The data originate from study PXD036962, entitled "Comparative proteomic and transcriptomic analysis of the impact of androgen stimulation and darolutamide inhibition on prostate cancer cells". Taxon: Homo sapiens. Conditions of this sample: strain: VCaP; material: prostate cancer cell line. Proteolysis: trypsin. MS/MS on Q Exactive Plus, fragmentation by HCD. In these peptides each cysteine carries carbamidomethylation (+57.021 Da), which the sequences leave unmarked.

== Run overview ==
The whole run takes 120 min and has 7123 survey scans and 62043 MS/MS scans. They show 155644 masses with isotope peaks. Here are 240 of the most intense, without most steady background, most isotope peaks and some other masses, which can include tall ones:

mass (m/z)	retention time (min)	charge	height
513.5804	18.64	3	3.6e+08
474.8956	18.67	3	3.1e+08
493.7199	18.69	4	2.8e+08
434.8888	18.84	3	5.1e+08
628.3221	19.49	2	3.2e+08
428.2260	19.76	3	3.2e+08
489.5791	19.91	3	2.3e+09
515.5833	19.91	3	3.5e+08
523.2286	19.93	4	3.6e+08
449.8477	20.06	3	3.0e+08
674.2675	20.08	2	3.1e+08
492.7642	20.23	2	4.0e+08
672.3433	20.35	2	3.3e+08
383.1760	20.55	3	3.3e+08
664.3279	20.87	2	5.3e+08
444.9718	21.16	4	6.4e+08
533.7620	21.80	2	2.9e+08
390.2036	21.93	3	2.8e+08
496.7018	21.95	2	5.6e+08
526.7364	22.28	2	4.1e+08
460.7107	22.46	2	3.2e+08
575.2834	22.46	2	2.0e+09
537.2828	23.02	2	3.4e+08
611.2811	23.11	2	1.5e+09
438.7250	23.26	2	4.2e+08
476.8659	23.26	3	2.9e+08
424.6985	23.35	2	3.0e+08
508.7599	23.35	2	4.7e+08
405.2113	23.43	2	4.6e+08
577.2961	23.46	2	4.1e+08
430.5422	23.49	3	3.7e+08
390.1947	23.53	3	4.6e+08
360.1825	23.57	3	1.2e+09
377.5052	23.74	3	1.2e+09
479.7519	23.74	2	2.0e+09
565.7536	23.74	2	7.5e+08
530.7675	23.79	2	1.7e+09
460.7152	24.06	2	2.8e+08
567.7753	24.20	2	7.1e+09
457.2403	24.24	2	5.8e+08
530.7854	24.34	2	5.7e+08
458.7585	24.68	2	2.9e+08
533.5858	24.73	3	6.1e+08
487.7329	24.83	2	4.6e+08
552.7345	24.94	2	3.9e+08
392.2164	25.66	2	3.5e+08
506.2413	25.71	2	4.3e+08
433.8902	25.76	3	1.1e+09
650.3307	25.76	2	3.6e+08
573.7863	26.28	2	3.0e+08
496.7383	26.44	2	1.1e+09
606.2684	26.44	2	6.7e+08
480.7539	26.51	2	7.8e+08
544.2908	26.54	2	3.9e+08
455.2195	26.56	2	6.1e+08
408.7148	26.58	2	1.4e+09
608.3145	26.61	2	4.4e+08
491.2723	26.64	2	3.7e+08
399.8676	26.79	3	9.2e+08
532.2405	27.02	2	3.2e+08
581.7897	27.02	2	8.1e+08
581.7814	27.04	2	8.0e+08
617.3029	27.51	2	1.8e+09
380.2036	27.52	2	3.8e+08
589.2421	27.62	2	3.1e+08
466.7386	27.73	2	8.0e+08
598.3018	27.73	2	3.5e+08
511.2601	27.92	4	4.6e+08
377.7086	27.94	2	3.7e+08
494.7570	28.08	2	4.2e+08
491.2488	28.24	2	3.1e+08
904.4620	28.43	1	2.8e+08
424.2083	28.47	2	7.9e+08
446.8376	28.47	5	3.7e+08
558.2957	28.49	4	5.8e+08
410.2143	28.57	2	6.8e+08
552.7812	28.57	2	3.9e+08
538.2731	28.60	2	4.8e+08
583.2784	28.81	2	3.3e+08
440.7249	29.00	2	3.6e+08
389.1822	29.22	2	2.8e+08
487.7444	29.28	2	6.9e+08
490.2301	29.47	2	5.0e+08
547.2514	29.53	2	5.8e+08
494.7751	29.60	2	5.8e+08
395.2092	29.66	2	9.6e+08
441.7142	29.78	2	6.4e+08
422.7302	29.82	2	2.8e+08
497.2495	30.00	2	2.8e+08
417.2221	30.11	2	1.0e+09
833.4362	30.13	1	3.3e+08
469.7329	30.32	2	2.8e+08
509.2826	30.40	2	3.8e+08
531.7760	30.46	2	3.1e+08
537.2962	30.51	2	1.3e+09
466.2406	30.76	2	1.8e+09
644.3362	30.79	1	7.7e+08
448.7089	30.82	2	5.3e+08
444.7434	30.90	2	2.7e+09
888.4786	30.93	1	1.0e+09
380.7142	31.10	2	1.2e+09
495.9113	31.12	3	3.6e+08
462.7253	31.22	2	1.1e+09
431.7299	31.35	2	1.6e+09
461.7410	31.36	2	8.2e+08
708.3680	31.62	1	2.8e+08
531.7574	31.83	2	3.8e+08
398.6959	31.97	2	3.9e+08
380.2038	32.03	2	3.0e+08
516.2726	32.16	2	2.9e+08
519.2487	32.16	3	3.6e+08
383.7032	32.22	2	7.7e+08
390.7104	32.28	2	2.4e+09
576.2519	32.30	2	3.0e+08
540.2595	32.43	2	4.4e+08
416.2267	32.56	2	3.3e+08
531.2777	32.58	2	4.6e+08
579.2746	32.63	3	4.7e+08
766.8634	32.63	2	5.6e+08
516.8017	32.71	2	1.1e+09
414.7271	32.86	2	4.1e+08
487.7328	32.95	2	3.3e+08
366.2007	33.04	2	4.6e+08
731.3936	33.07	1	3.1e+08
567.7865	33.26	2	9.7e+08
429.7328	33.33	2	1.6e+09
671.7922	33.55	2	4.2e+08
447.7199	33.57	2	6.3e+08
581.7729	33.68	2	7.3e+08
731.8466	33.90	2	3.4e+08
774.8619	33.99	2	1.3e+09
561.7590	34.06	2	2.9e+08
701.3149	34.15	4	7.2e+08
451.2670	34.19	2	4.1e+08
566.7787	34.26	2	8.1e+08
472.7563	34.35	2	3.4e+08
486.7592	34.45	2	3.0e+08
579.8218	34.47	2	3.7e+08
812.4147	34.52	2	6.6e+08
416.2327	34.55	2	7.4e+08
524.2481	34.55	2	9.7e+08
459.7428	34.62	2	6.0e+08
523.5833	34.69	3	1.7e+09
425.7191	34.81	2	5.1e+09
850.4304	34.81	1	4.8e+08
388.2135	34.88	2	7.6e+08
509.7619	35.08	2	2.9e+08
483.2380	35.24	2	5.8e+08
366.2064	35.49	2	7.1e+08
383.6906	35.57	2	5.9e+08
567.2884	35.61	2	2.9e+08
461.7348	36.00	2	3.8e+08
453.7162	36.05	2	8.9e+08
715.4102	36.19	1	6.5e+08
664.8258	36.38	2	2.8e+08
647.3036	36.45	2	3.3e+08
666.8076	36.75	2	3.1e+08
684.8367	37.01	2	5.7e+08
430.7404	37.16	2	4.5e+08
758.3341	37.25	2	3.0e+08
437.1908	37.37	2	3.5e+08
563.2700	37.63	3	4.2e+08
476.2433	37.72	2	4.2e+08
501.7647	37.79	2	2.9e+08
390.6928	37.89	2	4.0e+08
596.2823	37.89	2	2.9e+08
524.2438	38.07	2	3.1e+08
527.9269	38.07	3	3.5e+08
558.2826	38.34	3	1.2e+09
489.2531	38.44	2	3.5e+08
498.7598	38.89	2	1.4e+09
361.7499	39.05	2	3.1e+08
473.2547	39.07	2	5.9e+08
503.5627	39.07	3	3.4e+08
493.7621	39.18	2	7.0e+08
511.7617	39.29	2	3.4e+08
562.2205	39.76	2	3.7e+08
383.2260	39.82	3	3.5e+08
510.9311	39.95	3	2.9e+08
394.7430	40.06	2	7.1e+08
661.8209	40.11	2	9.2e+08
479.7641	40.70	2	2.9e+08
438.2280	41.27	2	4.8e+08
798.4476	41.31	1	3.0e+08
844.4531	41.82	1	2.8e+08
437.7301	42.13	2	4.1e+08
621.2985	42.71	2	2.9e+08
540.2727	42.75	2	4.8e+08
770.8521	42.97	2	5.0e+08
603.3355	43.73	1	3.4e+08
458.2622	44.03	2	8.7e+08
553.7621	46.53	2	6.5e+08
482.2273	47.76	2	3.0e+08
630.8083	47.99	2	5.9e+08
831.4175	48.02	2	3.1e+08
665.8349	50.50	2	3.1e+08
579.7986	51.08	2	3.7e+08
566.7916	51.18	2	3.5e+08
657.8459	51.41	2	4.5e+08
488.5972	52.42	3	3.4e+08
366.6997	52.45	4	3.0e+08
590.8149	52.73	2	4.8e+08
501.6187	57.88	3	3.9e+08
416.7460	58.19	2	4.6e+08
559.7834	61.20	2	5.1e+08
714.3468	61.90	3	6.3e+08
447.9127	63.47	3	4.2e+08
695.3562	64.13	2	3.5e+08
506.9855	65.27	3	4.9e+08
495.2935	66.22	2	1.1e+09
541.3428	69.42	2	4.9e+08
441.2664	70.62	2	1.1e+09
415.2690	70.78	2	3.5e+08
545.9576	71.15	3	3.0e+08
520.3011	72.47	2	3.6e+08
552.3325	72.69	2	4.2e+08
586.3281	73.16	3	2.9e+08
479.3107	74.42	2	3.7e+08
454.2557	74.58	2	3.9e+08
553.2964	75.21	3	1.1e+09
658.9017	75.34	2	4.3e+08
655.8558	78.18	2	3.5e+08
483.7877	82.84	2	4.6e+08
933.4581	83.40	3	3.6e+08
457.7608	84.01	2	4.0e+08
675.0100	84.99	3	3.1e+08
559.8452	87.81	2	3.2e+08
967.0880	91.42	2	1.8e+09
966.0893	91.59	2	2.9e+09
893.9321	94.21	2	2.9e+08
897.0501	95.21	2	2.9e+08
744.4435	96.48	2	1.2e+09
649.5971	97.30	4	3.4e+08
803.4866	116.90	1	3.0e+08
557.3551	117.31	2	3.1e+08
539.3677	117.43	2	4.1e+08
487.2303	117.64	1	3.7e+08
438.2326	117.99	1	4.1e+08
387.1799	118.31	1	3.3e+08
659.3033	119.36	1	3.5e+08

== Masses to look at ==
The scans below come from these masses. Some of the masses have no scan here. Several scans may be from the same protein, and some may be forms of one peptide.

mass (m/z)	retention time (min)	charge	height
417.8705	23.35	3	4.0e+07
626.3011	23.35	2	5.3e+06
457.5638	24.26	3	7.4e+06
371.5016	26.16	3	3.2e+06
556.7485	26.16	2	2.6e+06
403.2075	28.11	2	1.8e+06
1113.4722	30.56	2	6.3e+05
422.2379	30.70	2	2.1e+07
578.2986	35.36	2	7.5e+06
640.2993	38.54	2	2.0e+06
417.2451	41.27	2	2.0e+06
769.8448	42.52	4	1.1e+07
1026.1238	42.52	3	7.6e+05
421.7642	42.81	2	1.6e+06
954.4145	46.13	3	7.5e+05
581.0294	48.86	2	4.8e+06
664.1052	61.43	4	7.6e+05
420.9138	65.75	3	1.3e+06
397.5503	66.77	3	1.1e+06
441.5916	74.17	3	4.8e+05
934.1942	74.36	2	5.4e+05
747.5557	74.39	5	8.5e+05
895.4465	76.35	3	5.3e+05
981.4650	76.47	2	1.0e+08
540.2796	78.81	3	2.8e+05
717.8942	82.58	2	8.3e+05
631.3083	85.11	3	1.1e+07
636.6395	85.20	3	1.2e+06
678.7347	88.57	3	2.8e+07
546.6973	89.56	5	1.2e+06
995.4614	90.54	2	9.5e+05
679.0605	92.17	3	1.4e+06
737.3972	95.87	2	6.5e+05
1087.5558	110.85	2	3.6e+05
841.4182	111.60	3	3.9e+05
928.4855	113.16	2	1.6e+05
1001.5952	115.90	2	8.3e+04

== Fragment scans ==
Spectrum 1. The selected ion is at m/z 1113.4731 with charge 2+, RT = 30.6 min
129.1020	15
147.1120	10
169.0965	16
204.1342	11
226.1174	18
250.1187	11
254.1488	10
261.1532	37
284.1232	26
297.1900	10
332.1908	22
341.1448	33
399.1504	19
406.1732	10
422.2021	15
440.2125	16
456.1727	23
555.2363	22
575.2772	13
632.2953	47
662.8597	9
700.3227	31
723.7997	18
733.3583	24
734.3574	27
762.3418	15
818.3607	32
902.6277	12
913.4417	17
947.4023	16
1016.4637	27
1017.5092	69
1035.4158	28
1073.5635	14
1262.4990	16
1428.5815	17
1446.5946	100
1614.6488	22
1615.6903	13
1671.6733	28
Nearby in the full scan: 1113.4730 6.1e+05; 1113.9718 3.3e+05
Ion assignments:
y1 +K: 147.11
y2 +G: 204.13
y3 +G: 261.15
y4 +A: 332.19
y7 +GGE: 575.28
y8 +G: 632.30
y10 +GE: 818.36
y11 +E: 947.40
y14 +GEE: 1262.50
y16 +PS: 1446.59
y16++: 723.80
y23++: 1035.42
b3 +VGP: 254.15
b5 +AD: 440.21
b6 +D: 555.24
y16-H2O: 1428.58
b5-H2O: 422.20
b9-H2O: 762.34
a2: 129.10
int PA: 169.10
int GPA: 226.12
int PAD: 284.12
int GPAD: 341.14
int PADD: 399.15
int PADDG: 456.17
Assignment: VGPADDGPAPSGEEEGEGGGEAGGK
Certainty: 99%
Source protein: General transcription factor 3C polypeptide 4 (GTF3C4, Q9UKN8)

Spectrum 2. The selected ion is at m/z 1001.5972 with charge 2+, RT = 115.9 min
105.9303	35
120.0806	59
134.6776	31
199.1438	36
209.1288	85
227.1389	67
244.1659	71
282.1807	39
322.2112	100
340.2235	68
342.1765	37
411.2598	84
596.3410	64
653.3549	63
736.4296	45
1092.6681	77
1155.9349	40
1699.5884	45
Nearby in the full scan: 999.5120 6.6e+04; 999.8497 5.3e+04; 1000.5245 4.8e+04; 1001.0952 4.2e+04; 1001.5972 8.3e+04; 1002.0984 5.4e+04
Ion assignments: none
Assignment: not identified

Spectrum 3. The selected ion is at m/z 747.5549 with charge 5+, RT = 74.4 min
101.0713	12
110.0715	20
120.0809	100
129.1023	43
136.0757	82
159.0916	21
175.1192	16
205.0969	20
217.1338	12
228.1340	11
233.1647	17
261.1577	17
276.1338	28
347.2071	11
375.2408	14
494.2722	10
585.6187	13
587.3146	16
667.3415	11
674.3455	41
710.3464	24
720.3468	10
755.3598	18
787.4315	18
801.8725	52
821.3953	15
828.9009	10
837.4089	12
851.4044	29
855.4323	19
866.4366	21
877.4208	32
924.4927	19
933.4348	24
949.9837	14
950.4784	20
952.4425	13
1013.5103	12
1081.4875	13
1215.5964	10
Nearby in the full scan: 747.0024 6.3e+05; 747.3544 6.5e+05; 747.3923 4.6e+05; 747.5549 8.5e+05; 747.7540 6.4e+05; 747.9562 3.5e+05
Ion assignments:
y1 +R: 175.12
y3 +LS: 375.24
y5 +PD: 587.31
y6 +S: 674.35
y7 +I: 787.43
y8 +H: 924.49
y10 +YQ: 1215.60
y12++ +YM: 755.36
y13++ +F: 828.90
y14++ +P: 877.42
b15++: 801.87
b16++ +V: 851.40
b28+++: 1081.49
immonium Q: 101.07
immonium H: 110.07
immonium F: 120.08
immonium Y: 136.08
Assignment: KVELSSSSQHGPSYDVYNPFYMYQHISPDLSR as its M+2 isotope
Certainty: 65%
Also possible: KVELSSSSQHGPSYDVYN[+0.9840]PFYMYQHISPDLSR as its M+1 isotope 20%
Deamidation and a 13C precursor both add about 1 Da.
Source protein: Tandem C2 domains nuclear protein (TC2N, Q8N9U0)

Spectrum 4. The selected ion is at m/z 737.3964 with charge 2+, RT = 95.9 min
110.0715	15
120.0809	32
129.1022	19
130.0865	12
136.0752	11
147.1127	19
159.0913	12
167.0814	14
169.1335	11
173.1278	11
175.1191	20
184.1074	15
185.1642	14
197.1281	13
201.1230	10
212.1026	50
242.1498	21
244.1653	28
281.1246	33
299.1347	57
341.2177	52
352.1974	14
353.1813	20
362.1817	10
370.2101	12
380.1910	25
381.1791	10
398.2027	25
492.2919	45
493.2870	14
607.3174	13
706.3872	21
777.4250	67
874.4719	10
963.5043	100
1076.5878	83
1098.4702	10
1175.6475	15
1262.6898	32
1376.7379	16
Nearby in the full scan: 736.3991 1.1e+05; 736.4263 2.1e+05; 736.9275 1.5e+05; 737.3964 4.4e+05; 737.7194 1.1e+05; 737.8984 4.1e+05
Ion assignments:
y1 +R: 175.12
y4 +LFG: 492.29
y5 +D: 607.32
y6 +V: 706.39
y7 +A: 777.43
y8 +W: 963.50
y9 +L: 1076.59
y10 +V: 1175.65
y11 +S: 1262.69
y12 +N: 1376.74
b2 +PN: 212.10
b3 +S: 299.13
b4 +V: 398.20
y3-NH3: 362.18
b3-H2O: 281.12
b4-H2O: 380.19
b4-NH3: 381.18
a2: 184.11
a4: 370.21
immonium F: 120.08
immonium W: 159.09
Assignment: PNSVLWAVDLFGR
Certainty: 99%
Source protein: Tectonin beta-propeller repeat-containing protein 1 (TECPR1, Q7Z6L1)

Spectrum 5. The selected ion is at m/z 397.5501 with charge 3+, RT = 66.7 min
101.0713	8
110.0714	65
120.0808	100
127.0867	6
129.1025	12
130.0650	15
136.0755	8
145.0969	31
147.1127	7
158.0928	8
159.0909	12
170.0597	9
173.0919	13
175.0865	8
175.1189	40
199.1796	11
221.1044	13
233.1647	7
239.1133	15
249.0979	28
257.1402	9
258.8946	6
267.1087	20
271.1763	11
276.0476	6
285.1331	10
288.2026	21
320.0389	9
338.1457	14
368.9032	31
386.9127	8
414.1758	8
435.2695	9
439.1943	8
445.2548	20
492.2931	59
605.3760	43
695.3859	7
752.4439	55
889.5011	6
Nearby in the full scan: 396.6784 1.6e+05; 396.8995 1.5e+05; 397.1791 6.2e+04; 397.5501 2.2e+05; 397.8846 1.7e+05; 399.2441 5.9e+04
Ion assignments:
y1 +R: 175.12
y2 +L: 288.20
y3 +F: 435.27
y4 +G: 492.29
y5 +L: 605.38
y6 +F: 752.44
y7 +H: 889.50
y7++: 445.25
b2 +TA: 173.09
b4 +EH: 439.19
y1-NH3: 158.09
y2-NH3: 271.18
a2: 145.10
int EH-CO: 239.11
int EH-H2O: 249.10
int HF-CO: 257.14
int EH: 267.11
int HF: 285.13
int AEH: 338.15
int EHF: 414.18
immonium H: 110.07
immonium F: 120.08
Assignment: TAEHFLGFLR
Certainty: 99%
Source protein: General transcription and DNA repair factor IIH helicase subunit XPD (ERCC2, P18074)

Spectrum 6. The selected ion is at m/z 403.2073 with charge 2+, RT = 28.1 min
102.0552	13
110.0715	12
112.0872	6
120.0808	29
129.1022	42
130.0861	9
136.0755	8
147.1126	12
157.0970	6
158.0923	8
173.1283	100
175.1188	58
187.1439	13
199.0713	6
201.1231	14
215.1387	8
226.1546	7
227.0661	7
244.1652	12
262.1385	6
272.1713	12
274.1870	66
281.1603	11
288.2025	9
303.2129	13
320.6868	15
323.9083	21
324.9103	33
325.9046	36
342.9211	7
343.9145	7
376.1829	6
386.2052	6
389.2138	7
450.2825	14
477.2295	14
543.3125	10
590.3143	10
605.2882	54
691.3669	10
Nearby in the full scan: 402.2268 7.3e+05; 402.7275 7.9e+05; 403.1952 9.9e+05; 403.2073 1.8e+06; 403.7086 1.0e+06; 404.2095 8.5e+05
Ion assignments:
y1 +R: 175.12
y2 +V: 274.19
y3 +D: 389.21
y5 +SE: 605.29
b2 +SL: 201.12
y1-NH3: 158.09
a2: 173.13
immonium E: 102.06
immonium R-NH3: 112.09
Assignment: SLSEDVR
Certainty: 80%
Also possible: LSDTVDR 10%
The evidence is split between these peptides.
Source protein: Tripartite motif-containing protein 64 (TRIM64, A6NGJ6) (or a close relative), if the peptide is right

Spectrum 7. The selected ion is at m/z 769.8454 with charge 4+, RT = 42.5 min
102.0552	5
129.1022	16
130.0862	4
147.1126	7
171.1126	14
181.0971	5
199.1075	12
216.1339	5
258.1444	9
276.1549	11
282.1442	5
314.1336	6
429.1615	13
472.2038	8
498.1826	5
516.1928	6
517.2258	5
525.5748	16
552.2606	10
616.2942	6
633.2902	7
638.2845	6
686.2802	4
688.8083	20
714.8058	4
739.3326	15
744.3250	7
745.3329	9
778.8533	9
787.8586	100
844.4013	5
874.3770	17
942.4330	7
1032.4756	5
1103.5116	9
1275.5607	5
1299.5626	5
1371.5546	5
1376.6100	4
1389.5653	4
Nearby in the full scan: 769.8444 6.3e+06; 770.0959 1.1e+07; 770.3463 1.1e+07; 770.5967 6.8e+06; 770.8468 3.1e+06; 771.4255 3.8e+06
Ion assignments:
y1 +K: 147.11
y2 +E: 276.15
y5 +PME: 633.29
y9: 1032.48
y10 +A: 1103.51
y10++: 552.26
y12 +GD: 1275.56
y12++: 638.28
y13 +T: 1376.61
y13++: 688.81
y14++ +T: 739.33
y15++ +P: 787.86
y15+++: 525.57
y16++ +L: 844.40
b2 +SK: 216.13
b5 +EGD: 517.23
b6 +V: 616.29
b7 +E: 745.33
b8 +E: 874.38
b13: 1389.57
y1-H2O: 129.10
y1-NH3: 130.09
y2-H2O: 258.14
y6-H2O: 744.33
y15-H2O++: 778.85
b2-NH3: 199.11
b13-H2O: 1371.55
b13-H2O++: 686.28
int PTD: 314.13
int PTDD: 429.16
int PTTGD: 472.20
int PTDDS: 516.19
immonium E: 102.06
Assignment: SKEGDVEEPTDDSLPTTGDAGGREPMEEK
Certainty: 99%
Source protein: General transcription factor 3C polypeptide 4 (GTF3C4, Q9UKN8)

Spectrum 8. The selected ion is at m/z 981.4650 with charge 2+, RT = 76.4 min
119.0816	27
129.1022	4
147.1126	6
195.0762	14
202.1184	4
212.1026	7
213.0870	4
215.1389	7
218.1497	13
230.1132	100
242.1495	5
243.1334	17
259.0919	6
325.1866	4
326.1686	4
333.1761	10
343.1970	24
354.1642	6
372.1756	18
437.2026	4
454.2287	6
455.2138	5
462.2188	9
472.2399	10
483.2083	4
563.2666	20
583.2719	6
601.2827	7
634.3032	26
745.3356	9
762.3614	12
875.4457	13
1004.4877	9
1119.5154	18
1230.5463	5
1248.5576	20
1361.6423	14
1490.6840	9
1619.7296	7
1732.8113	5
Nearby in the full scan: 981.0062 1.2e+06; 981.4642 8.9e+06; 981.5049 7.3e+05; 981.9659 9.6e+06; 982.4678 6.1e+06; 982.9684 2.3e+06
Ion assignments:
y1 +K: 147.11
y2 +A: 218.15
y3 +D: 333.18
y4 +E: 462.22
y5 +T: 563.27
y6 +A: 634.30
y7 +Q: 762.36
y8 +L: 875.45
y9 +E: 1004.49
y10 +D: 1119.52
y11 +E: 1248.56
y12 +L: 1361.64
y13 +E: 1490.68
y14 +E: 1619.73
y15 +L: 1732.81
b2 +TQ: 230.11
b3 +L: 343.20
b4 +E: 472.24
b5 +E: 601.28
y1-H2O: 129.10
y7-NH3: 745.34
y11-H2O: 1230.55
b2-H2O: 212.10
b2-NH3: 213.09
b3-H2O: 325.19
b3-NH3: 326.17
b4-H2O: 454.23
b4-NH3: 455.21
b5-H2O: 583.27
a2: 202.12
int LE-CO: 215.14
int QL: 242.15
int LE: 243.13
int EE: 259.09
int LEE-H2O: 354.16
int LEE: 372.18
Assignment: TQLEELEDELQATEDAK
Certainty: 99%
Source protein: Myosin-9 (MYH9, P35579) (or a close relative)

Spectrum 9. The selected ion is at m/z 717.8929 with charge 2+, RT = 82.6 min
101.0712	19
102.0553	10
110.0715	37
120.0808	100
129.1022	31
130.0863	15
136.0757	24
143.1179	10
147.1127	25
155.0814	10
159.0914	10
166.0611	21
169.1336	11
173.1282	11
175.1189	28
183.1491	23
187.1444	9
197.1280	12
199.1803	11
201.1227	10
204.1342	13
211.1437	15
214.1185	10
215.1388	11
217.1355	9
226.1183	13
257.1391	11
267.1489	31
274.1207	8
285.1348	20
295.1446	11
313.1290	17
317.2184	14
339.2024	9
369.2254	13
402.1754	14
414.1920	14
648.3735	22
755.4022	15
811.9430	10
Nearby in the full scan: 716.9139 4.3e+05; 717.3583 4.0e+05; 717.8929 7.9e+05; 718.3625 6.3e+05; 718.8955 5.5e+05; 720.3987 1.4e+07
Ion assignments:
y1 +K: 147.11
y5: 648.37
b1 +[+27.9949]-H: 166.06
b2 +F: 313.13
y1-H2O: 129.10
y1-NH3: 130.09
a2: 285.13
int IPQ: 339.20
immonium Q: 101.07
immonium H: 110.07
immonium F: 120.08
immonium Y: 136.08
Assignment: [+27.9949]-HFYVVIPQIYK
Certainty: 40%
Source protein: Formin-binding protein 1-like (FNBP1L, Q5T0N5), if the peptide is right

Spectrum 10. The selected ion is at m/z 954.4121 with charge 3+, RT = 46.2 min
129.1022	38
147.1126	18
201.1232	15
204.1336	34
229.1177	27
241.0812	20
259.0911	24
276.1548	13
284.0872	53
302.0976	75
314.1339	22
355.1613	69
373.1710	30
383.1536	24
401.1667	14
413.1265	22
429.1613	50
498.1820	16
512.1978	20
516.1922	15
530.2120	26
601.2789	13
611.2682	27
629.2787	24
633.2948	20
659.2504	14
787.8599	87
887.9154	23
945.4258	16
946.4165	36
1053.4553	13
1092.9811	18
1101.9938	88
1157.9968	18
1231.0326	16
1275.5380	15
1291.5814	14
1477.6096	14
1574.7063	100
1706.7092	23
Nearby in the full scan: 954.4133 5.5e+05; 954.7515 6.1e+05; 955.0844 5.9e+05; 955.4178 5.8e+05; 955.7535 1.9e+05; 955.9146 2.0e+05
Relative to scan 7, the neutral mass is about 215.14 Da lighter. Recurring here: scan 7's y1, y2, y5 and y15++. Shifted by that mass: that scan's b6 to 401.17 (b4 here), b8 to 659.25 (b6 here).
Ion assignments:
y1 +K: 147.11
y2 +E: 276.15
y5 +PME: 633.29
y15: 1574.71
y15++: 787.86
y17++ +SL: 887.92
y18++ +D: 945.43
y20++ +TD: 1053.46
y21++ +P: 1101.99
y23++ +EE: 1231.03
b3 +EGD: 302.10
b4 +V: 401.17
b5 +E: 530.21
b6 +E: 659.25
y1-H2O: 129.10
y12-H2O++: 629.28
y21-H2O++: 1092.98
y22-NH3++: 1158.00
b3-H2O: 284.09
b4-H2O: 383.15
b5-H2O: 512.20
a4: 373.17
int SL: 201.12
int VE: 229.12
int EE-H2O: 241.08
int EE: 259.09
int PTD: 314.13
int PTDD: 429.16
int PTDDS: 516.19
Assignment: EGDVEEPTDDSLPTTGDAGGREPMEEK
Certainty: 90%
Source protein: General transcription factor 3C polypeptide 4 (GTF3C4, Q9UKN8)

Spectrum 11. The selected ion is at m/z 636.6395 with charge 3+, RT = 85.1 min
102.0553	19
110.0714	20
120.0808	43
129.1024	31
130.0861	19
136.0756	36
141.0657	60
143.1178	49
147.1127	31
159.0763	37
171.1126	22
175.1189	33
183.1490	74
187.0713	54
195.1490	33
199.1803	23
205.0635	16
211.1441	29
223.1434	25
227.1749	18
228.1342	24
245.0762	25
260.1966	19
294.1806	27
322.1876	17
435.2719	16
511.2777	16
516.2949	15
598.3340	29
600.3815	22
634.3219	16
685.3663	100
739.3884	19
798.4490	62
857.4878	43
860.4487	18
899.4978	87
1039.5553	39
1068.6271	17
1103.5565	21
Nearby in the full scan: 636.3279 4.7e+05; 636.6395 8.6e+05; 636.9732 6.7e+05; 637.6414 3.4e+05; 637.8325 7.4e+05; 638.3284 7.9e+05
Ion assignments:
y1 +K: 147.11
y2 +L: 260.20
y10++: 634.32
y12++ +PI: 739.39
b2 +AD: 187.07
y1-H2O: 129.10
y1-NH3: 130.09
a2: 159.08
immonium E: 102.06
immonium H: 110.07
immonium F: 120.08
Assignment: ADEDPIM[+15.9949]GFHQMFLLK
Certainty: 45%
Also possible: ADEDPIMGFHQM[+15.9949]FLLK 45%
The site of the modification is ambiguous.
Source protein: Nuclear transport factor 2 (NUTF2, P61970)
Probably mixed in: GLGM[+15.9949]TLSYLFR (2+), giving b2 171.11, y1 175.12, b3 228.13, y2 322.19, y3 435.27, y4 598.33, y5 685.37, y6 798.45, y7 899.50, y9 1103.56

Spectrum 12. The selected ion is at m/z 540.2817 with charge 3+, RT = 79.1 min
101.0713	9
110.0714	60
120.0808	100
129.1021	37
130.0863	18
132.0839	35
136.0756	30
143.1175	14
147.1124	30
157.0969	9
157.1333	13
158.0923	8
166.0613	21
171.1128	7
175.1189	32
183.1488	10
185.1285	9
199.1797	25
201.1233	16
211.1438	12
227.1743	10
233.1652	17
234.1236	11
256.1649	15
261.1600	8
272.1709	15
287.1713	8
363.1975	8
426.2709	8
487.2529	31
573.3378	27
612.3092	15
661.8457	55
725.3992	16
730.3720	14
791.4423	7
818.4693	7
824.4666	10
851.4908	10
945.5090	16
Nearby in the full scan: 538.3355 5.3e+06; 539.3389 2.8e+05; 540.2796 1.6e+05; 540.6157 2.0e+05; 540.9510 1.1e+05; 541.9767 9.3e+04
Ion assignments: none
Assignment: unknown

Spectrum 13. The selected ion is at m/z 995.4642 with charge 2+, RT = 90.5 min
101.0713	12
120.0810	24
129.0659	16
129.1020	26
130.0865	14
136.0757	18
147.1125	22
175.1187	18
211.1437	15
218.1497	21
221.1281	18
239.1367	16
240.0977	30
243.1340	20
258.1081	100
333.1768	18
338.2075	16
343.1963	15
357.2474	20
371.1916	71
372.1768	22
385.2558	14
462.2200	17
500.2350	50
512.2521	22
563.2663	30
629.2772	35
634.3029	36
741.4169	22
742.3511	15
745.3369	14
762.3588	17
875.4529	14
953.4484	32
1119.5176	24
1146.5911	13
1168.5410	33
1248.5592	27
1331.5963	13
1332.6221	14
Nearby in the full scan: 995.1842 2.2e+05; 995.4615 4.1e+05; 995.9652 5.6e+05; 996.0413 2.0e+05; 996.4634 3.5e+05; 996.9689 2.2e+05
Against scan 8, the neutral mass is about 28.00 Da heavier. Recurring here: scan 8's y3, y4, y5, y6, y7, y8, y10 and y11. Moved by the same mass: scan 8's b2 to 258.11, b3 to 371.19, b4 to 500.24, b5 to 629.28.
Ion assignments:
y1 +K: 147.11
y2 +A: 218.15
y3 +D: 333.18
y4 +E: 462.22
y5 +T: 563.27
y6 +A: 634.30
y7 +Q: 762.36
y8 +L: 875.45
y10 +DE: 1119.52
y11 +E: 1248.56
b2 +[+27.9949]-TQ: 258.11
b3 +L: 371.19
b4 +E: 500.24
b5 +E: 629.28
y1-H2O: 129.10
y1-NH3: 130.09
y7-NH3: 745.34
b2-H2O: 240.10
a3: 343.20
int LE: 243.13
int LEE: 372.18
immonium Q: 101.07
Assignment: [+27.9949]-TQLEELEDELQATEDAK
Certainty: 90%
Source protein: Myosin-9 (MYH9, P35579) (or a close relative)

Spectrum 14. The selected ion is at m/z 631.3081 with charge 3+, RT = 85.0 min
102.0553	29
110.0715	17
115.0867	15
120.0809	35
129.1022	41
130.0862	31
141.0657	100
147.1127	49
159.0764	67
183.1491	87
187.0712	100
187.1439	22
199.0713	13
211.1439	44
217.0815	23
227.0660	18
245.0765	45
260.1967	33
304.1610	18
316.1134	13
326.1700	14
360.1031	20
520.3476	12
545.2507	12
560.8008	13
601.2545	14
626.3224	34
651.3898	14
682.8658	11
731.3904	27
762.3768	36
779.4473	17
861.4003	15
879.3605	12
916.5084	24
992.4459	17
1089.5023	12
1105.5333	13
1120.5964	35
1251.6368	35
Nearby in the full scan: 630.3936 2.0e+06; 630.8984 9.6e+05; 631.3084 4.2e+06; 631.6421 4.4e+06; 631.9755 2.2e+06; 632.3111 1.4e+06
Ion assignments:
y1 +K: 147.11
y2 +L: 260.20
y3++ +L: 187.14
y4 +F: 520.35
y5 +M: 651.39
y6 +Q: 779.45
y7 +H: 916.51
y9 +GF: 1120.60
y9++: 560.80
y10 +M: 1251.64
y10++: 626.32
y11++ +I: 682.87
y12++ +P: 731.39
b2 +AD: 187.07
b3 +E: 316.11
y1-H2O: 129.10
y1-NH3: 130.09
a2: 159.08
int PI-CO: 183.15
int PI: 211.14
int DE-CO: 217.08
int DE-H2O: 227.07
int DE: 245.08
int DPI: 326.17
int DED: 360.10
immonium E: 102.06
immonium H: 110.07
immonium F: 120.08
Assignment: ADEDPIMGFHQMFLLK
Certainty: 99%
Source protein: Nuclear transport factor 2 (NUTF2, P61970)

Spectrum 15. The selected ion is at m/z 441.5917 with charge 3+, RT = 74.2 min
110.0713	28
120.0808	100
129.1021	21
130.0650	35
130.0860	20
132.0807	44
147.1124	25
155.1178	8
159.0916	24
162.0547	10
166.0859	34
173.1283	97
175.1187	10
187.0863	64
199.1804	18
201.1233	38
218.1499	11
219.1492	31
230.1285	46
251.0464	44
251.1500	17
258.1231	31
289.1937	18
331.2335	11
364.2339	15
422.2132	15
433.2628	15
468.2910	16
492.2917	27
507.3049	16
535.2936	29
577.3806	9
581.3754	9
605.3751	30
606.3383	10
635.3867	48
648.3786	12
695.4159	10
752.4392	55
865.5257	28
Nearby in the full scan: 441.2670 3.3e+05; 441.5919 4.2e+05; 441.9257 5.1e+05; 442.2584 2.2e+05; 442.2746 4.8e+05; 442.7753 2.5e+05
Ion assignments:
y1 +K: 147.11
y2 +A: 218.15
y3 +L: 331.23
y4 +H: 468.29
y5 +L: 581.38
y6 +N: 695.42
y7 +G: 752.44
y8 +I: 865.53
y8++: 433.26
b2 +AW: 258.12
y1-H2O: 129.10
y1-NH3: 130.09
y2-NH3: 201.12
a2: 230.13
int LHL: 364.23
int GNLH: 422.21
immonium H: 110.07
immonium W: 159.09
Assignment: AWSLIGNLHLAK
Certainty: 99%
Source protein: RNA polymerase-associated protein CTR9 homolog (CTR9, Q6PD62)

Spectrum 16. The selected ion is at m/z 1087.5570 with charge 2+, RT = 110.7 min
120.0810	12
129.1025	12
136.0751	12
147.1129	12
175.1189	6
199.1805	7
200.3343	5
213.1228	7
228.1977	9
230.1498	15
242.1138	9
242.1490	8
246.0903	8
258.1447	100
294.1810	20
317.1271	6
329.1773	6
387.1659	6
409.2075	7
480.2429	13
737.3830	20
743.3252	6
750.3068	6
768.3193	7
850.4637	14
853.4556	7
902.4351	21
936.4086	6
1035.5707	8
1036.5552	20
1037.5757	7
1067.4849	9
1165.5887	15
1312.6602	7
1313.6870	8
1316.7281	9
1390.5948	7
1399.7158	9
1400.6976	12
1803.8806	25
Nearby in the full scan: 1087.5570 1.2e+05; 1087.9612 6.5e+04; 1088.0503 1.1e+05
Ion assignments:
y1 +K: 147.11
y2 +F: 294.18
y3 +D: 409.21
y4 +A: 480.24
y7 +SAV: 737.38
y8 +L: 850.46
y10 +SV: 1036.56
y11 +E: 1165.59
y12 +F: 1312.66
y13 +S: 1399.72
y17: 1803.88
y17++: 902.44
b3 +SGI: 258.14
y1-H2O: 129.10
a3: 230.15
int PGS: 242.11
int AVA: 242.15
immonium F: 120.08
immonium Y: 136.08
Assignment: SGIIPGSYSFESVLSAVADFK
Certainty: 99%
Source protein: E3 ubiquitin-protein ligase UBR3 (UBR3, Q6ZT12)

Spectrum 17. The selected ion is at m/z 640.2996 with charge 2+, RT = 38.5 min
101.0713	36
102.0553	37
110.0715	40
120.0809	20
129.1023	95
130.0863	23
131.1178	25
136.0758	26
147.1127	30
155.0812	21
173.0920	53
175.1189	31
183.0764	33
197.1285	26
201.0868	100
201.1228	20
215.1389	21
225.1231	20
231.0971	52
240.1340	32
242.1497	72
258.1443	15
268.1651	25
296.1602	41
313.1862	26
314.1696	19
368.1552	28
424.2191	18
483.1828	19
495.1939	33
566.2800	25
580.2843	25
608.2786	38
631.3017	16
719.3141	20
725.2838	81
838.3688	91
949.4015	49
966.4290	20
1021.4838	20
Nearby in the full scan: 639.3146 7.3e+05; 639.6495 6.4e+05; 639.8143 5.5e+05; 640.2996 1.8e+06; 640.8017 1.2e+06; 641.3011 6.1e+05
Ion assignments:
y2 +PD: 231.10
y3 +H: 368.16
y4 +D: 483.18
y6 +NQ: 725.28
y7 +I: 838.37
y8 +Q: 966.43
b2 +EA: 201.09
b3 +L: 314.17
y8-NH3: 949.40
b2-H2O: 183.08
b3-H2O: 296.16
b4-H2O: 424.22
a1: 102.06
a2: 173.09
int LQ: 242.15
int ALQ: 313.19
int NQDH: 495.19
immonium Q: 101.07
immonium H: 110.07
Assignment: EALQINQDHPD
Certainty: 99%
Source protein: RNA polymerase-associated protein CTR9 homolog (CTR9, Q6PD62)

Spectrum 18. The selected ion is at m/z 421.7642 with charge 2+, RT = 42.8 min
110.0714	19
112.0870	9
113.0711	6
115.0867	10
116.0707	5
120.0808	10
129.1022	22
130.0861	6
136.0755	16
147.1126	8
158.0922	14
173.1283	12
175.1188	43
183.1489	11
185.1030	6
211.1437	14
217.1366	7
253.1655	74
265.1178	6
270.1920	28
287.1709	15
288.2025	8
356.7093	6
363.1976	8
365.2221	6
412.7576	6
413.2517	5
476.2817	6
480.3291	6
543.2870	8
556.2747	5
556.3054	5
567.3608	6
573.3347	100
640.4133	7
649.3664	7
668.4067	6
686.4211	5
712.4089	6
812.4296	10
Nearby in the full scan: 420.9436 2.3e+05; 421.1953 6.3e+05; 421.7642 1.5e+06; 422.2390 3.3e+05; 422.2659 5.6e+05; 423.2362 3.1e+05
Ion assignments:
y1 +R: 175.12
y2 +L: 288.20
y5 +VEG: 573.33
y5++: 287.17
y6 +L: 686.42
b2 +RL: 270.19
b6: 668.41
y1-NH3: 158.09
y5-NH3: 556.31
b2-NH3: 253.17
a6: 640.41
p-H2O++: 412.76
p-NH3++: 413.25
immonium R-NH3: 112.09
Assignment: RLVEGLR
Certainty: 65%
Also possible: RISPITR 15%
The evidence is split between these peptides.
Source protein: General transcription and DNA repair factor IIH helicase subunit XPD (ERCC2, P18074), if the peptide is right

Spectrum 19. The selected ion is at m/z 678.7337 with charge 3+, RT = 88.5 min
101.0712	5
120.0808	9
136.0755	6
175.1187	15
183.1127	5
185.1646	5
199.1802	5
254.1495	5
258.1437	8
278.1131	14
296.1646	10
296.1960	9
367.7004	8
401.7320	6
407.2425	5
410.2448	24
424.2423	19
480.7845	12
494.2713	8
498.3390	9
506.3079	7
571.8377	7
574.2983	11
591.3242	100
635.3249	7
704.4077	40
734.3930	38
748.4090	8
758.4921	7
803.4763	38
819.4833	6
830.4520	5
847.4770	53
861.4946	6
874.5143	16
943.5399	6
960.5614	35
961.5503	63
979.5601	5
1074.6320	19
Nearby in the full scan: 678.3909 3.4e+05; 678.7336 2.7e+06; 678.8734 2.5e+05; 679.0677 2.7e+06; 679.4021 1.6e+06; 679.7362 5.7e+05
Ion assignments:
y1 +R: 175.12
y4 +TAF: 494.27
y5 +P: 591.32
y5++: 296.16
y6 +L: 704.41
y7 +V: 803.48
y8 +A: 874.51
y9 +S: 961.55
y10 +I: 1074.63
b4: 407.24
b5 +V: 506.31
b7 +NN: 734.39
b7++: 367.70
b8 +I: 847.48
b8++: 424.24
b9 +L: 960.56
b9++: 480.78
y5-NH3: 574.30
b8-NH3: 830.45
b9-NH3: 943.54
b11-H2O++: 571.84
a2: 185.16
a8: 819.48
int SAV: 258.14
immonium F: 120.08
Assignment: VLGHVNNILISAVLPTAFR
Certainty: 99%
Source protein: Ganglioside-induced differentiation-associated protein 1 (GDAP1, Q8TB36)

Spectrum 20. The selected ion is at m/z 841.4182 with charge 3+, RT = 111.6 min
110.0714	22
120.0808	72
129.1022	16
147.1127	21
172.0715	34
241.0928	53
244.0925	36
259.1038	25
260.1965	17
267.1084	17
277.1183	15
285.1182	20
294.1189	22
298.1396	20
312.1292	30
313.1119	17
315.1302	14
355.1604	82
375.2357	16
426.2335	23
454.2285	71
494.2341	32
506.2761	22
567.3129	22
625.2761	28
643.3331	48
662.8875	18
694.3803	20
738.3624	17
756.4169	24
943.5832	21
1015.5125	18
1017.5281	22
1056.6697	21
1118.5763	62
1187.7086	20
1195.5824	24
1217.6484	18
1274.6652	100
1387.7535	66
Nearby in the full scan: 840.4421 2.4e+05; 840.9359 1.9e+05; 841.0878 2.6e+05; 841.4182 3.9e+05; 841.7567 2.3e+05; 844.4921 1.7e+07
Ion assignments:
y3 +LSR: 375.24
y4 +M: 506.28
y5 +H: 643.33
y6 +I: 756.42
y8 +NF: 1017.53
y9 +T: 1118.58
y10 +V: 1217.65
y11 +G: 1274.67
y12 +L: 1387.75
y12++: 694.38
b2 +GN: 172.07
b3 +S: 259.10
b3-H2O: 241.09
b4-H2O: 312.13
b4-NH3: 313.11
int FE: 277.12
immonium H: 110.07
immonium F: 120.08
Assignment: GNSAFETAEN[+0.9840]ILGVTNFIHMLSR
Certainty: 60%
Also possible: GNSAFETAENILGVTNFIHMLSR as its M+1 isotope 25%
Deamidation and a 13C precursor both add about 1 Da.
Source protein: FAD-dependent oxidoreductase domain-containing protein 2 (FOXRED2, Q8IWF2)

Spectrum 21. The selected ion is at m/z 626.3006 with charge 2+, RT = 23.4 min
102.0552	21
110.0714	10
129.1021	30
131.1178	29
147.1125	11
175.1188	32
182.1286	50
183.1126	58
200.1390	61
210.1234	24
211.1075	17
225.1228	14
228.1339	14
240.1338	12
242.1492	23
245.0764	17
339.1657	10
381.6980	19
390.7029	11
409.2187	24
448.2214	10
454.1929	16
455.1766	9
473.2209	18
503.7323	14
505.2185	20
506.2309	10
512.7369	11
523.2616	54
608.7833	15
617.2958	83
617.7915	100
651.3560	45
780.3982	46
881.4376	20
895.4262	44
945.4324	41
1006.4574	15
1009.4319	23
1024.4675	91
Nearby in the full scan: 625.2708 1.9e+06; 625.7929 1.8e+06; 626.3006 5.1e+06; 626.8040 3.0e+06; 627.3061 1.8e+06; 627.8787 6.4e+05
Ion assignments:
y1 +R: 175.12
y3 +SF: 409.22
y4 +N: 523.26
y5 +K: 651.36
y6 +E: 780.40
y6++: 390.70
y7 +D: 895.43
y8 +E: 1024.47
y8++: 512.74
b2 +QV: 228.13
y4-NH3: 506.23
y6-H2O++: 381.70
y8-H2O: 1006.46
y8-H2O++: 503.73
b2-H2O: 210.12
b2-NH3: 211.11
b3-H2O: 339.17
b4-H2O: 454.19
b4-NH3: 455.18
a2: 200.14
p-H2O++: 617.30
p-NH3++: 617.79
int ED: 245.08
immonium E: 102.06
Assignment: QVEDEKNSFR
Certainty: 99%
Source protein: Myosin-9 (MYH9, P35579)

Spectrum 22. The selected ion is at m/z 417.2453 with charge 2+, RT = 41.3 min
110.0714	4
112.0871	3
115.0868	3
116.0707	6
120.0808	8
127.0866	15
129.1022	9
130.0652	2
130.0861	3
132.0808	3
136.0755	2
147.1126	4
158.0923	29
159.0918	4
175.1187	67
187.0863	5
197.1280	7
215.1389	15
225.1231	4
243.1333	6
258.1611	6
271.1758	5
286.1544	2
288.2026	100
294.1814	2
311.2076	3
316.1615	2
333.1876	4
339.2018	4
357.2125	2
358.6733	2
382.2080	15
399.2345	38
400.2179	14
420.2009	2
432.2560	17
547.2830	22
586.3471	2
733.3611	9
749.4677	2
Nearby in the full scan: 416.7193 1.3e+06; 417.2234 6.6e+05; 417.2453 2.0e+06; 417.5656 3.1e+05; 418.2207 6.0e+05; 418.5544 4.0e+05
Ion assignments: none
Assignment: unknown

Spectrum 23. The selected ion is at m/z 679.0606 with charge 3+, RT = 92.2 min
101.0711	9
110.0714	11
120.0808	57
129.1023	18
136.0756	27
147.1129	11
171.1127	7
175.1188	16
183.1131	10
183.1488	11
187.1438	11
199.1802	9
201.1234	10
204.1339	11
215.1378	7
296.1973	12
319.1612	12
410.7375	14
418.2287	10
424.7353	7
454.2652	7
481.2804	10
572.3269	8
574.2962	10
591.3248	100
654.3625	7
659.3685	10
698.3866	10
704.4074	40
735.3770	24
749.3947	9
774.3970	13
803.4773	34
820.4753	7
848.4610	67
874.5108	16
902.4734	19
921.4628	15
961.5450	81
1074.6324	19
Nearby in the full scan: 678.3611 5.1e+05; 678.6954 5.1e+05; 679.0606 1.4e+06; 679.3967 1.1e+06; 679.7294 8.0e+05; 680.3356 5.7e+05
Ion assignments:
y1 +R: 175.12
y5: 591.32
y6 +L: 704.41
y7 +V: 803.48
y8 +A: 874.51
b7: 735.38
b8 +I: 848.46
b8++: 424.74
b9 +L: 961.55
b9++: 481.28
b10 +I: 1074.63
y5-NH3: 574.30
b11-H2O++: 572.33
int LG: 171.11
int IS-H2O: 183.11
int IS: 201.12
immonium H: 110.07
immonium F: 120.08
Assignment: VLGHVNN[+0.9840]ILISAVLPTAFR
Certainty: 45%
Also possible: VLGHVN[+0.9840]NILISAVLPTAFR 45%
The site of the modification is ambiguous.
Source protein: Ganglioside-induced differentiation-associated protein 1 (GDAP1, Q8TB36)

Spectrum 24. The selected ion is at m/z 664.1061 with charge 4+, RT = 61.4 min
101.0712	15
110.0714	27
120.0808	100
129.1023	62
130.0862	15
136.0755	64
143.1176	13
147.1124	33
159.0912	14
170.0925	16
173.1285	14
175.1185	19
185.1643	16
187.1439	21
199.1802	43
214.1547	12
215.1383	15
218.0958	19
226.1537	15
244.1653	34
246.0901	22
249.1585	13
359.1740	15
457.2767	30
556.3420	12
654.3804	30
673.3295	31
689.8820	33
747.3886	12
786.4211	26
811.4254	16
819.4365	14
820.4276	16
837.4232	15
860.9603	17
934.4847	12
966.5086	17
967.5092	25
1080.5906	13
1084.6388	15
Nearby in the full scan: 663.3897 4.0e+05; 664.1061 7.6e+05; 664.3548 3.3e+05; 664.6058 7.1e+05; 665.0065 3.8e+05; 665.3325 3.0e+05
Ion assignments:
y1 +K: 147.11
y2 +P: 244.17
y11++: 689.88
y12++ +D: 747.39
y13++ +Q: 811.43
y14++ +V: 860.96
y15++ +F: 934.48
b2 +KP: 226.15
b7: 673.33
b8 +L: 786.42
y1-H2O: 129.10
y1-NH3: 130.09
immonium Q: 101.07
immonium H: 110.07
immonium F: 120.08
Assignment: KPMSASALFVQDHRPQFLIENPK
Certainty: 90%
Source protein: PMS1 protein homolog 1 (PMS1, P54277)

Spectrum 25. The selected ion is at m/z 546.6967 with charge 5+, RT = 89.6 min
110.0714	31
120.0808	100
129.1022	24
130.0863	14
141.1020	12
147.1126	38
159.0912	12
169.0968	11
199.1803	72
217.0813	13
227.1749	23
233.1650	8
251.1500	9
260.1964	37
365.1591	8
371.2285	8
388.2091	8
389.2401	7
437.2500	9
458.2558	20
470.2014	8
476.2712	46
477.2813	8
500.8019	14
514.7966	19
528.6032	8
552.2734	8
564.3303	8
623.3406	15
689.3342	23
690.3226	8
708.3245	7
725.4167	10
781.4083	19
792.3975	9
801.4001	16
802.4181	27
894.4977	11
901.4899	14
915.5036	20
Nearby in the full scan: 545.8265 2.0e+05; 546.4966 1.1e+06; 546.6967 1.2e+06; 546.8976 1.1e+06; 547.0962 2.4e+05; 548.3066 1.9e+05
Ion assignments:
y1 +K: 147.11
y2 +I: 260.20
y3 +E: 389.24
y4 +S: 476.27
y5 +F: 623.34
y7 +GT: 781.41
y8 +L: 894.50
y14++: 801.40
b2 +IL: 227.17
b8: 915.50
b8++: 458.26
b9++ +L: 514.80
b10++ +V: 564.33
y1-H2O: 129.10
y1-NH3: 130.09
y3-H2O: 371.23
y14-H2O++: 792.40
a2: 199.18
int PA-CO: 141.10
int PA: 169.10
int SE: 217.08
int LH: 251.15
int LHH: 388.21
int SVLH: 437.25
int PAWD: 470.20
immonium H: 110.07
immonium F: 120.08
immonium W: 159.09
Assignment: ILDSVLHHLVPAWDHTLGTFSEIK as its M+1 isotope
Certainty: 90%
Source protein: E3 ubiquitin-protein ligase HECTD3 (HECTD3, Q5T447)

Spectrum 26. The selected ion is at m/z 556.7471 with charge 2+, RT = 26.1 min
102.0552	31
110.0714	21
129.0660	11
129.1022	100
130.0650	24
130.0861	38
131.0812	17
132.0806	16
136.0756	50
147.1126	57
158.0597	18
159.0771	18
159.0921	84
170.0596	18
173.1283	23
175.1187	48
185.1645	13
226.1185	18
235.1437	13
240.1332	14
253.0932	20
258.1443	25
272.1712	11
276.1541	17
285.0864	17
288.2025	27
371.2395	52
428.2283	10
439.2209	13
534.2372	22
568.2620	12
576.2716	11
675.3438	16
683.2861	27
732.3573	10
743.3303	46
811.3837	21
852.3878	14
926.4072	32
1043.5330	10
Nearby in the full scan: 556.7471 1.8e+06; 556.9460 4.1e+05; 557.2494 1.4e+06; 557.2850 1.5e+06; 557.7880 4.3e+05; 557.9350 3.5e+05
Ion assignments:
y1 +K: 147.11
y2 +E: 276.15
y3 +Y: 439.22
y4 +E: 568.26
y5 +D: 683.29
y6 +K: 811.38
y7 +D: 926.41
y1-H2O: 129.10
y1-NH3: 130.09
y2-H2O: 258.14
immonium E: 102.06
immonium Y: 136.08
immonium W: 159.09
Assignment: WDKDEYEK
Certainty: 99%
Source protein: Zinc finger matrin-type protein 2 (ZMAT2, Q96NC0)

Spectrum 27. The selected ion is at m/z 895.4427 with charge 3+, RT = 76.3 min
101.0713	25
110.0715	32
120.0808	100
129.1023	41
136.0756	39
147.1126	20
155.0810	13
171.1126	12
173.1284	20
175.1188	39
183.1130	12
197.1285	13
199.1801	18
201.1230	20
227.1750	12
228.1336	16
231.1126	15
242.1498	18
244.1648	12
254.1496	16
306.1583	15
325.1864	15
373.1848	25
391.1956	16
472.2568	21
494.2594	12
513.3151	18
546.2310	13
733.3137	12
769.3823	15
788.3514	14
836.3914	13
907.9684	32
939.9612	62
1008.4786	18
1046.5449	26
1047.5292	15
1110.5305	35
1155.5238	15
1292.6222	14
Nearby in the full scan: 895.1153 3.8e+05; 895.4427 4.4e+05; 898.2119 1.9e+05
Ion assignments:
y1 +R: 175.12
y4 +PQL: 513.32
y9: 1110.53
y16++: 939.96
b4: 391.20
b4-H2O: 373.18
b5-H2O: 472.26
int PGPLE: 494.26
immonium Q: 101.07
immonium H: 110.07
immonium F: 120.08
Assignment: AAFTVSLDPGPLEQFPHSM[+15.9949]EPQLR as its M+1 isotope
Certainty: 60%
Source protein: mRNA turnover protein 4 homolog (MRTO4, Q9UKD2), if the peptide is right

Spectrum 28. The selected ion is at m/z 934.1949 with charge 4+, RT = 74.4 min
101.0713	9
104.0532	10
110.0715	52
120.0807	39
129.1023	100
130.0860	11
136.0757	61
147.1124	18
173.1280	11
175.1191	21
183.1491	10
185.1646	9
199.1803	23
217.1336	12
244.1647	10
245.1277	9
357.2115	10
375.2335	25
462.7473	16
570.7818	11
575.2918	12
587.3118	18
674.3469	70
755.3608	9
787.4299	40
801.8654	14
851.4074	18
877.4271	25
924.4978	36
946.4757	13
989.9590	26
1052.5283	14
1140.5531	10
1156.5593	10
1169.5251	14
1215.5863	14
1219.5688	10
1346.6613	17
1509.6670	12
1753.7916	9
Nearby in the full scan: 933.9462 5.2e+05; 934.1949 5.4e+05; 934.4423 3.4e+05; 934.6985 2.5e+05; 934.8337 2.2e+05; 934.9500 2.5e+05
Ion assignments:
y1 +R: 175.12
y3 +LS: 375.23
y5 +PD: 587.31
y6 +S: 674.35
y7 +I: 787.43
y8 +H: 924.50
y8++: 462.75
y9 +Q: 1052.53
y11 +MY: 1346.66
y12++ +Y: 755.36
y14++ +PF: 877.43
b3 +KVE: 357.21
b9: 946.48
b11 +HG: 1140.55
b11++: 570.78
b15++: 801.87
b16++ +V: 851.41
b18++ +YN: 989.96
y2-NH3: 245.13
immonium Q: 101.07
immonium M: 104.05
immonium H: 110.07
immonium F: 120.08
immonium Y: 136.08
Assignment: KVELSSSSQHGPSYDVYNPFYMYQHISPDLSR as its M+2 isotope
Certainty: 90%
Source protein: Tandem C2 domains nuclear protein (TC2N, Q8N9U0)

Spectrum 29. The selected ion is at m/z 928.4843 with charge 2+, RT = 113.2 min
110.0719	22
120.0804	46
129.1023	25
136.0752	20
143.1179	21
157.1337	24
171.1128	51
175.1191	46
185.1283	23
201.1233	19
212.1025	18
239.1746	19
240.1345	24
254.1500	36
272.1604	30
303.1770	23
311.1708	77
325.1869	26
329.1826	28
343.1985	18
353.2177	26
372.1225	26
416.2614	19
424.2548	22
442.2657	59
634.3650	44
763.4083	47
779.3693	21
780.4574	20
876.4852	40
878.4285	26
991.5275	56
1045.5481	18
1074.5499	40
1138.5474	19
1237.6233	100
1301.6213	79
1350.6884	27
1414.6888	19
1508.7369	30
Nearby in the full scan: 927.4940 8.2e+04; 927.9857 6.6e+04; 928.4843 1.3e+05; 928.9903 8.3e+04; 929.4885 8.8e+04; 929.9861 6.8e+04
Ion assignments:
y1 +R: 175.12
y2 +Q: 303.18
y3 +L: 416.26
y5 +AF: 634.37
y6 +E: 763.41
y7 +L: 876.49
y8 +D: 991.53
y9 +M[+15.9949]: 1138.55
y10 +Y: 1301.62
y11 +I: 1414.69
b2 +VA: 171.11
b5 +ISA: 442.27
y9-CH4SO: 1074.55
y10-CH4SO: 1237.62
b4-H2O: 353.22
b5-H2O: 424.25
a2: 143.12
int AI-CO: 157.13
int AI: 185.13
int IS: 201.12
int AIS-H2O: 254.15
int AIS: 272.16
int AISA: 343.20
immonium F: 120.08
immonium Y: 136.08
Assignment: VAISAIYM[+15.9949]DLEAFLQR
Certainty: 99%
Source protein: Exopolyphosphatase PRUNE1 (PRUNE1, Q86TP1)

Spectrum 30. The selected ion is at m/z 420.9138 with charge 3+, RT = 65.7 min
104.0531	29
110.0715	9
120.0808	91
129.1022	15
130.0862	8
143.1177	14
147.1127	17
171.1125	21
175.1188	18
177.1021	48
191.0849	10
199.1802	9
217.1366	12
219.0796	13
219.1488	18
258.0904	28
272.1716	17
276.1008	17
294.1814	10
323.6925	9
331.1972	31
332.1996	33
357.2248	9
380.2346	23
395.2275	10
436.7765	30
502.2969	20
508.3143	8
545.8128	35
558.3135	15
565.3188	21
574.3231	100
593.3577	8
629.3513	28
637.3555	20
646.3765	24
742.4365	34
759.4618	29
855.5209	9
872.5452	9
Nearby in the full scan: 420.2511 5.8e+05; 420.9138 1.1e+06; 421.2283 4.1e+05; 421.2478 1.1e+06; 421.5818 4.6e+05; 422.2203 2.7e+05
Ion assignments:
y1 +R: 175.12
y2 +P: 272.17
y5 +AFR: 646.38
y5++: 323.69
y6 +L: 759.46
y6++: 380.23
y7 +I: 872.55
y7++: 436.78
y8++ +M: 502.30
y9++ +S: 545.81
y10++ +G: 574.32
b2 +LG: 171.11
y4-NH3: 558.31
y5-NH3: 629.35
y6-NH3: 742.44
y7-NH3: 855.52
y10-H2O++: 565.32
a2: 143.12
int SM-CO: 191.08
int SM: 219.08
int GSM-H2O: 258.09
int GSM: 276.10
immonium M: 104.05
immonium F: 120.08
Assignment: LGSMILAFRPR
Certainty: 99%
Source protein: Ganglioside-induced differentiation-associated protein 1 (GDAP1, Q8TB36)

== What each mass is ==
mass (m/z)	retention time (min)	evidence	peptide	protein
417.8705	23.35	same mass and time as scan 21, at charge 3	QVEDEKNSFR	MYH9
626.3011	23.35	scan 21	QVEDEKNSFR	MYH9
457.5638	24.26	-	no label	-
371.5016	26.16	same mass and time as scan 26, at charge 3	WDKDEYEK	ZMAT2
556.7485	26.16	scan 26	WDKDEYEK	ZMAT2
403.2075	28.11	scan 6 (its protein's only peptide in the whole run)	SLSEDVR (uncertain)	TRIM64 (or a close relative), if the peptide is right (rests on one peptide)
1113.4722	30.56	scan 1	VGPADDGPAPSGEEEGEGGGEAGGK	GTF3C4
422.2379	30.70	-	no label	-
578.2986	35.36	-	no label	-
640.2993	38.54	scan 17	EALQINQDHPD	CTR9
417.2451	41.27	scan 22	no label	-
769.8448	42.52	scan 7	SKEGDVEEPTDDSLPTTGDAGGREPMEEK	GTF3C4
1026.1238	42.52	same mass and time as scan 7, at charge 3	SKEGDVEEPTDDSLPTTGDAGGREPMEEK	GTF3C4
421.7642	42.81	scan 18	RLVEGLR (uncertain)	ERCC2, if the peptide is right
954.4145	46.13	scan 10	EGDVEEPTDDSLPTTGDAGGREPMEEK	GTF3C4
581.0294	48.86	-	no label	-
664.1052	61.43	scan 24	KPMSASALFVQDHRPQFLIENPK	PMS1
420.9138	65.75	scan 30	LGSMILAFRPR	GDAP1
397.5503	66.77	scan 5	TAEHFLGFLR	ERCC2
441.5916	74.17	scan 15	AWSLIGNLHLAK	CTR9
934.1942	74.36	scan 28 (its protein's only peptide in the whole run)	KVELSSSSQHGPSYDVYNPFYMYQHISPDLSR as its M+2 isotope	TC2N (rests on one peptide)
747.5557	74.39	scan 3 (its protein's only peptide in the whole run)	KVELSSSSQHGPSYDVYNPFYMYQHISPDLSR as its M+2 isotope (uncertain)	TC2N (rests on one peptide)
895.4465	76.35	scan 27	AAFTVSLDPGPLEQFPHSM[+15.9949]EPQLR as its M+1 isotope (uncertain)	MRTO4, if the peptide is right
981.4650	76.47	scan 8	TQLEELEDELQATEDAK	MYH9 (or a close relative)
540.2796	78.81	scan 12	no label	-
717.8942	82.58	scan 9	[+27.9949]-HFYVVIPQIYK (only a guess)	FNBP1L, if the peptide is right
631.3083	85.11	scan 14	ADEDPIMGFHQMFLLK	NUTF2
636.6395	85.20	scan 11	ADEDPIM[+15.9949]GFHQMFLLK (site uncertain)	NUTF2
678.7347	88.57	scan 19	VLGHVNNILISAVLPTAFR	GDAP1
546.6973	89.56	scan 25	ILDSVLHHLVPAWDHTLGTFSEIK as its M+1 isotope	HECTD3
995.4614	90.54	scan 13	[+27.9949]-TQLEELEDELQATEDAK	MYH9 (or a close relative)
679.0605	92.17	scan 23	VLGHVNN[+0.9840]ILISAVLPTAFR (site uncertain)	GDAP1
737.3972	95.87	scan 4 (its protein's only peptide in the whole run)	PNSVLWAVDLFGR	TECPR1 (rests on one peptide)
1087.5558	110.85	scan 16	SGIIPGSYSFESVLSAVADFK	UBR3
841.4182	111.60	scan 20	GNSAFETAEN[+0.9840]ILGVTNFIHMLSR (uncertain)	FOXRED2
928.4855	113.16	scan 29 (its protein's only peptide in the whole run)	VAISAIYM[+15.9949]DLEAFLQR	PRUNE1 (rests on one peptide)
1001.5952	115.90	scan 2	no label	-

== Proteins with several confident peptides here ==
- Scans 1, 7 and 10: 3 peptides of General transcription factor 3C polypeptide 4 (GTF3C4, Q9UKN8). These scans cover residues 9-33 and 640-668 of its 822 residues.
- Scans 8, 13 and 21: 2 peptides of Myosin-9 (MYH9, P35579). These scans cover residues 1333-1342 and 1539-1555 of its 1960 residues. 1 of the peptides could also come from a close relative.
- Scans 15 and 17: 2 peptides of RNA polymerase-associated protein CTR9 homolog (CTR9, Q6PD62). These scans cover residues 556-578 of its 1173 residues.
- Scans 19, 23 and 30: 2 peptides of Ganglioside-induced differentiation-associated protein 1 (GDAP1, Q8TB36). These scans cover residues 292-310 and 344-354 of its 358 residues.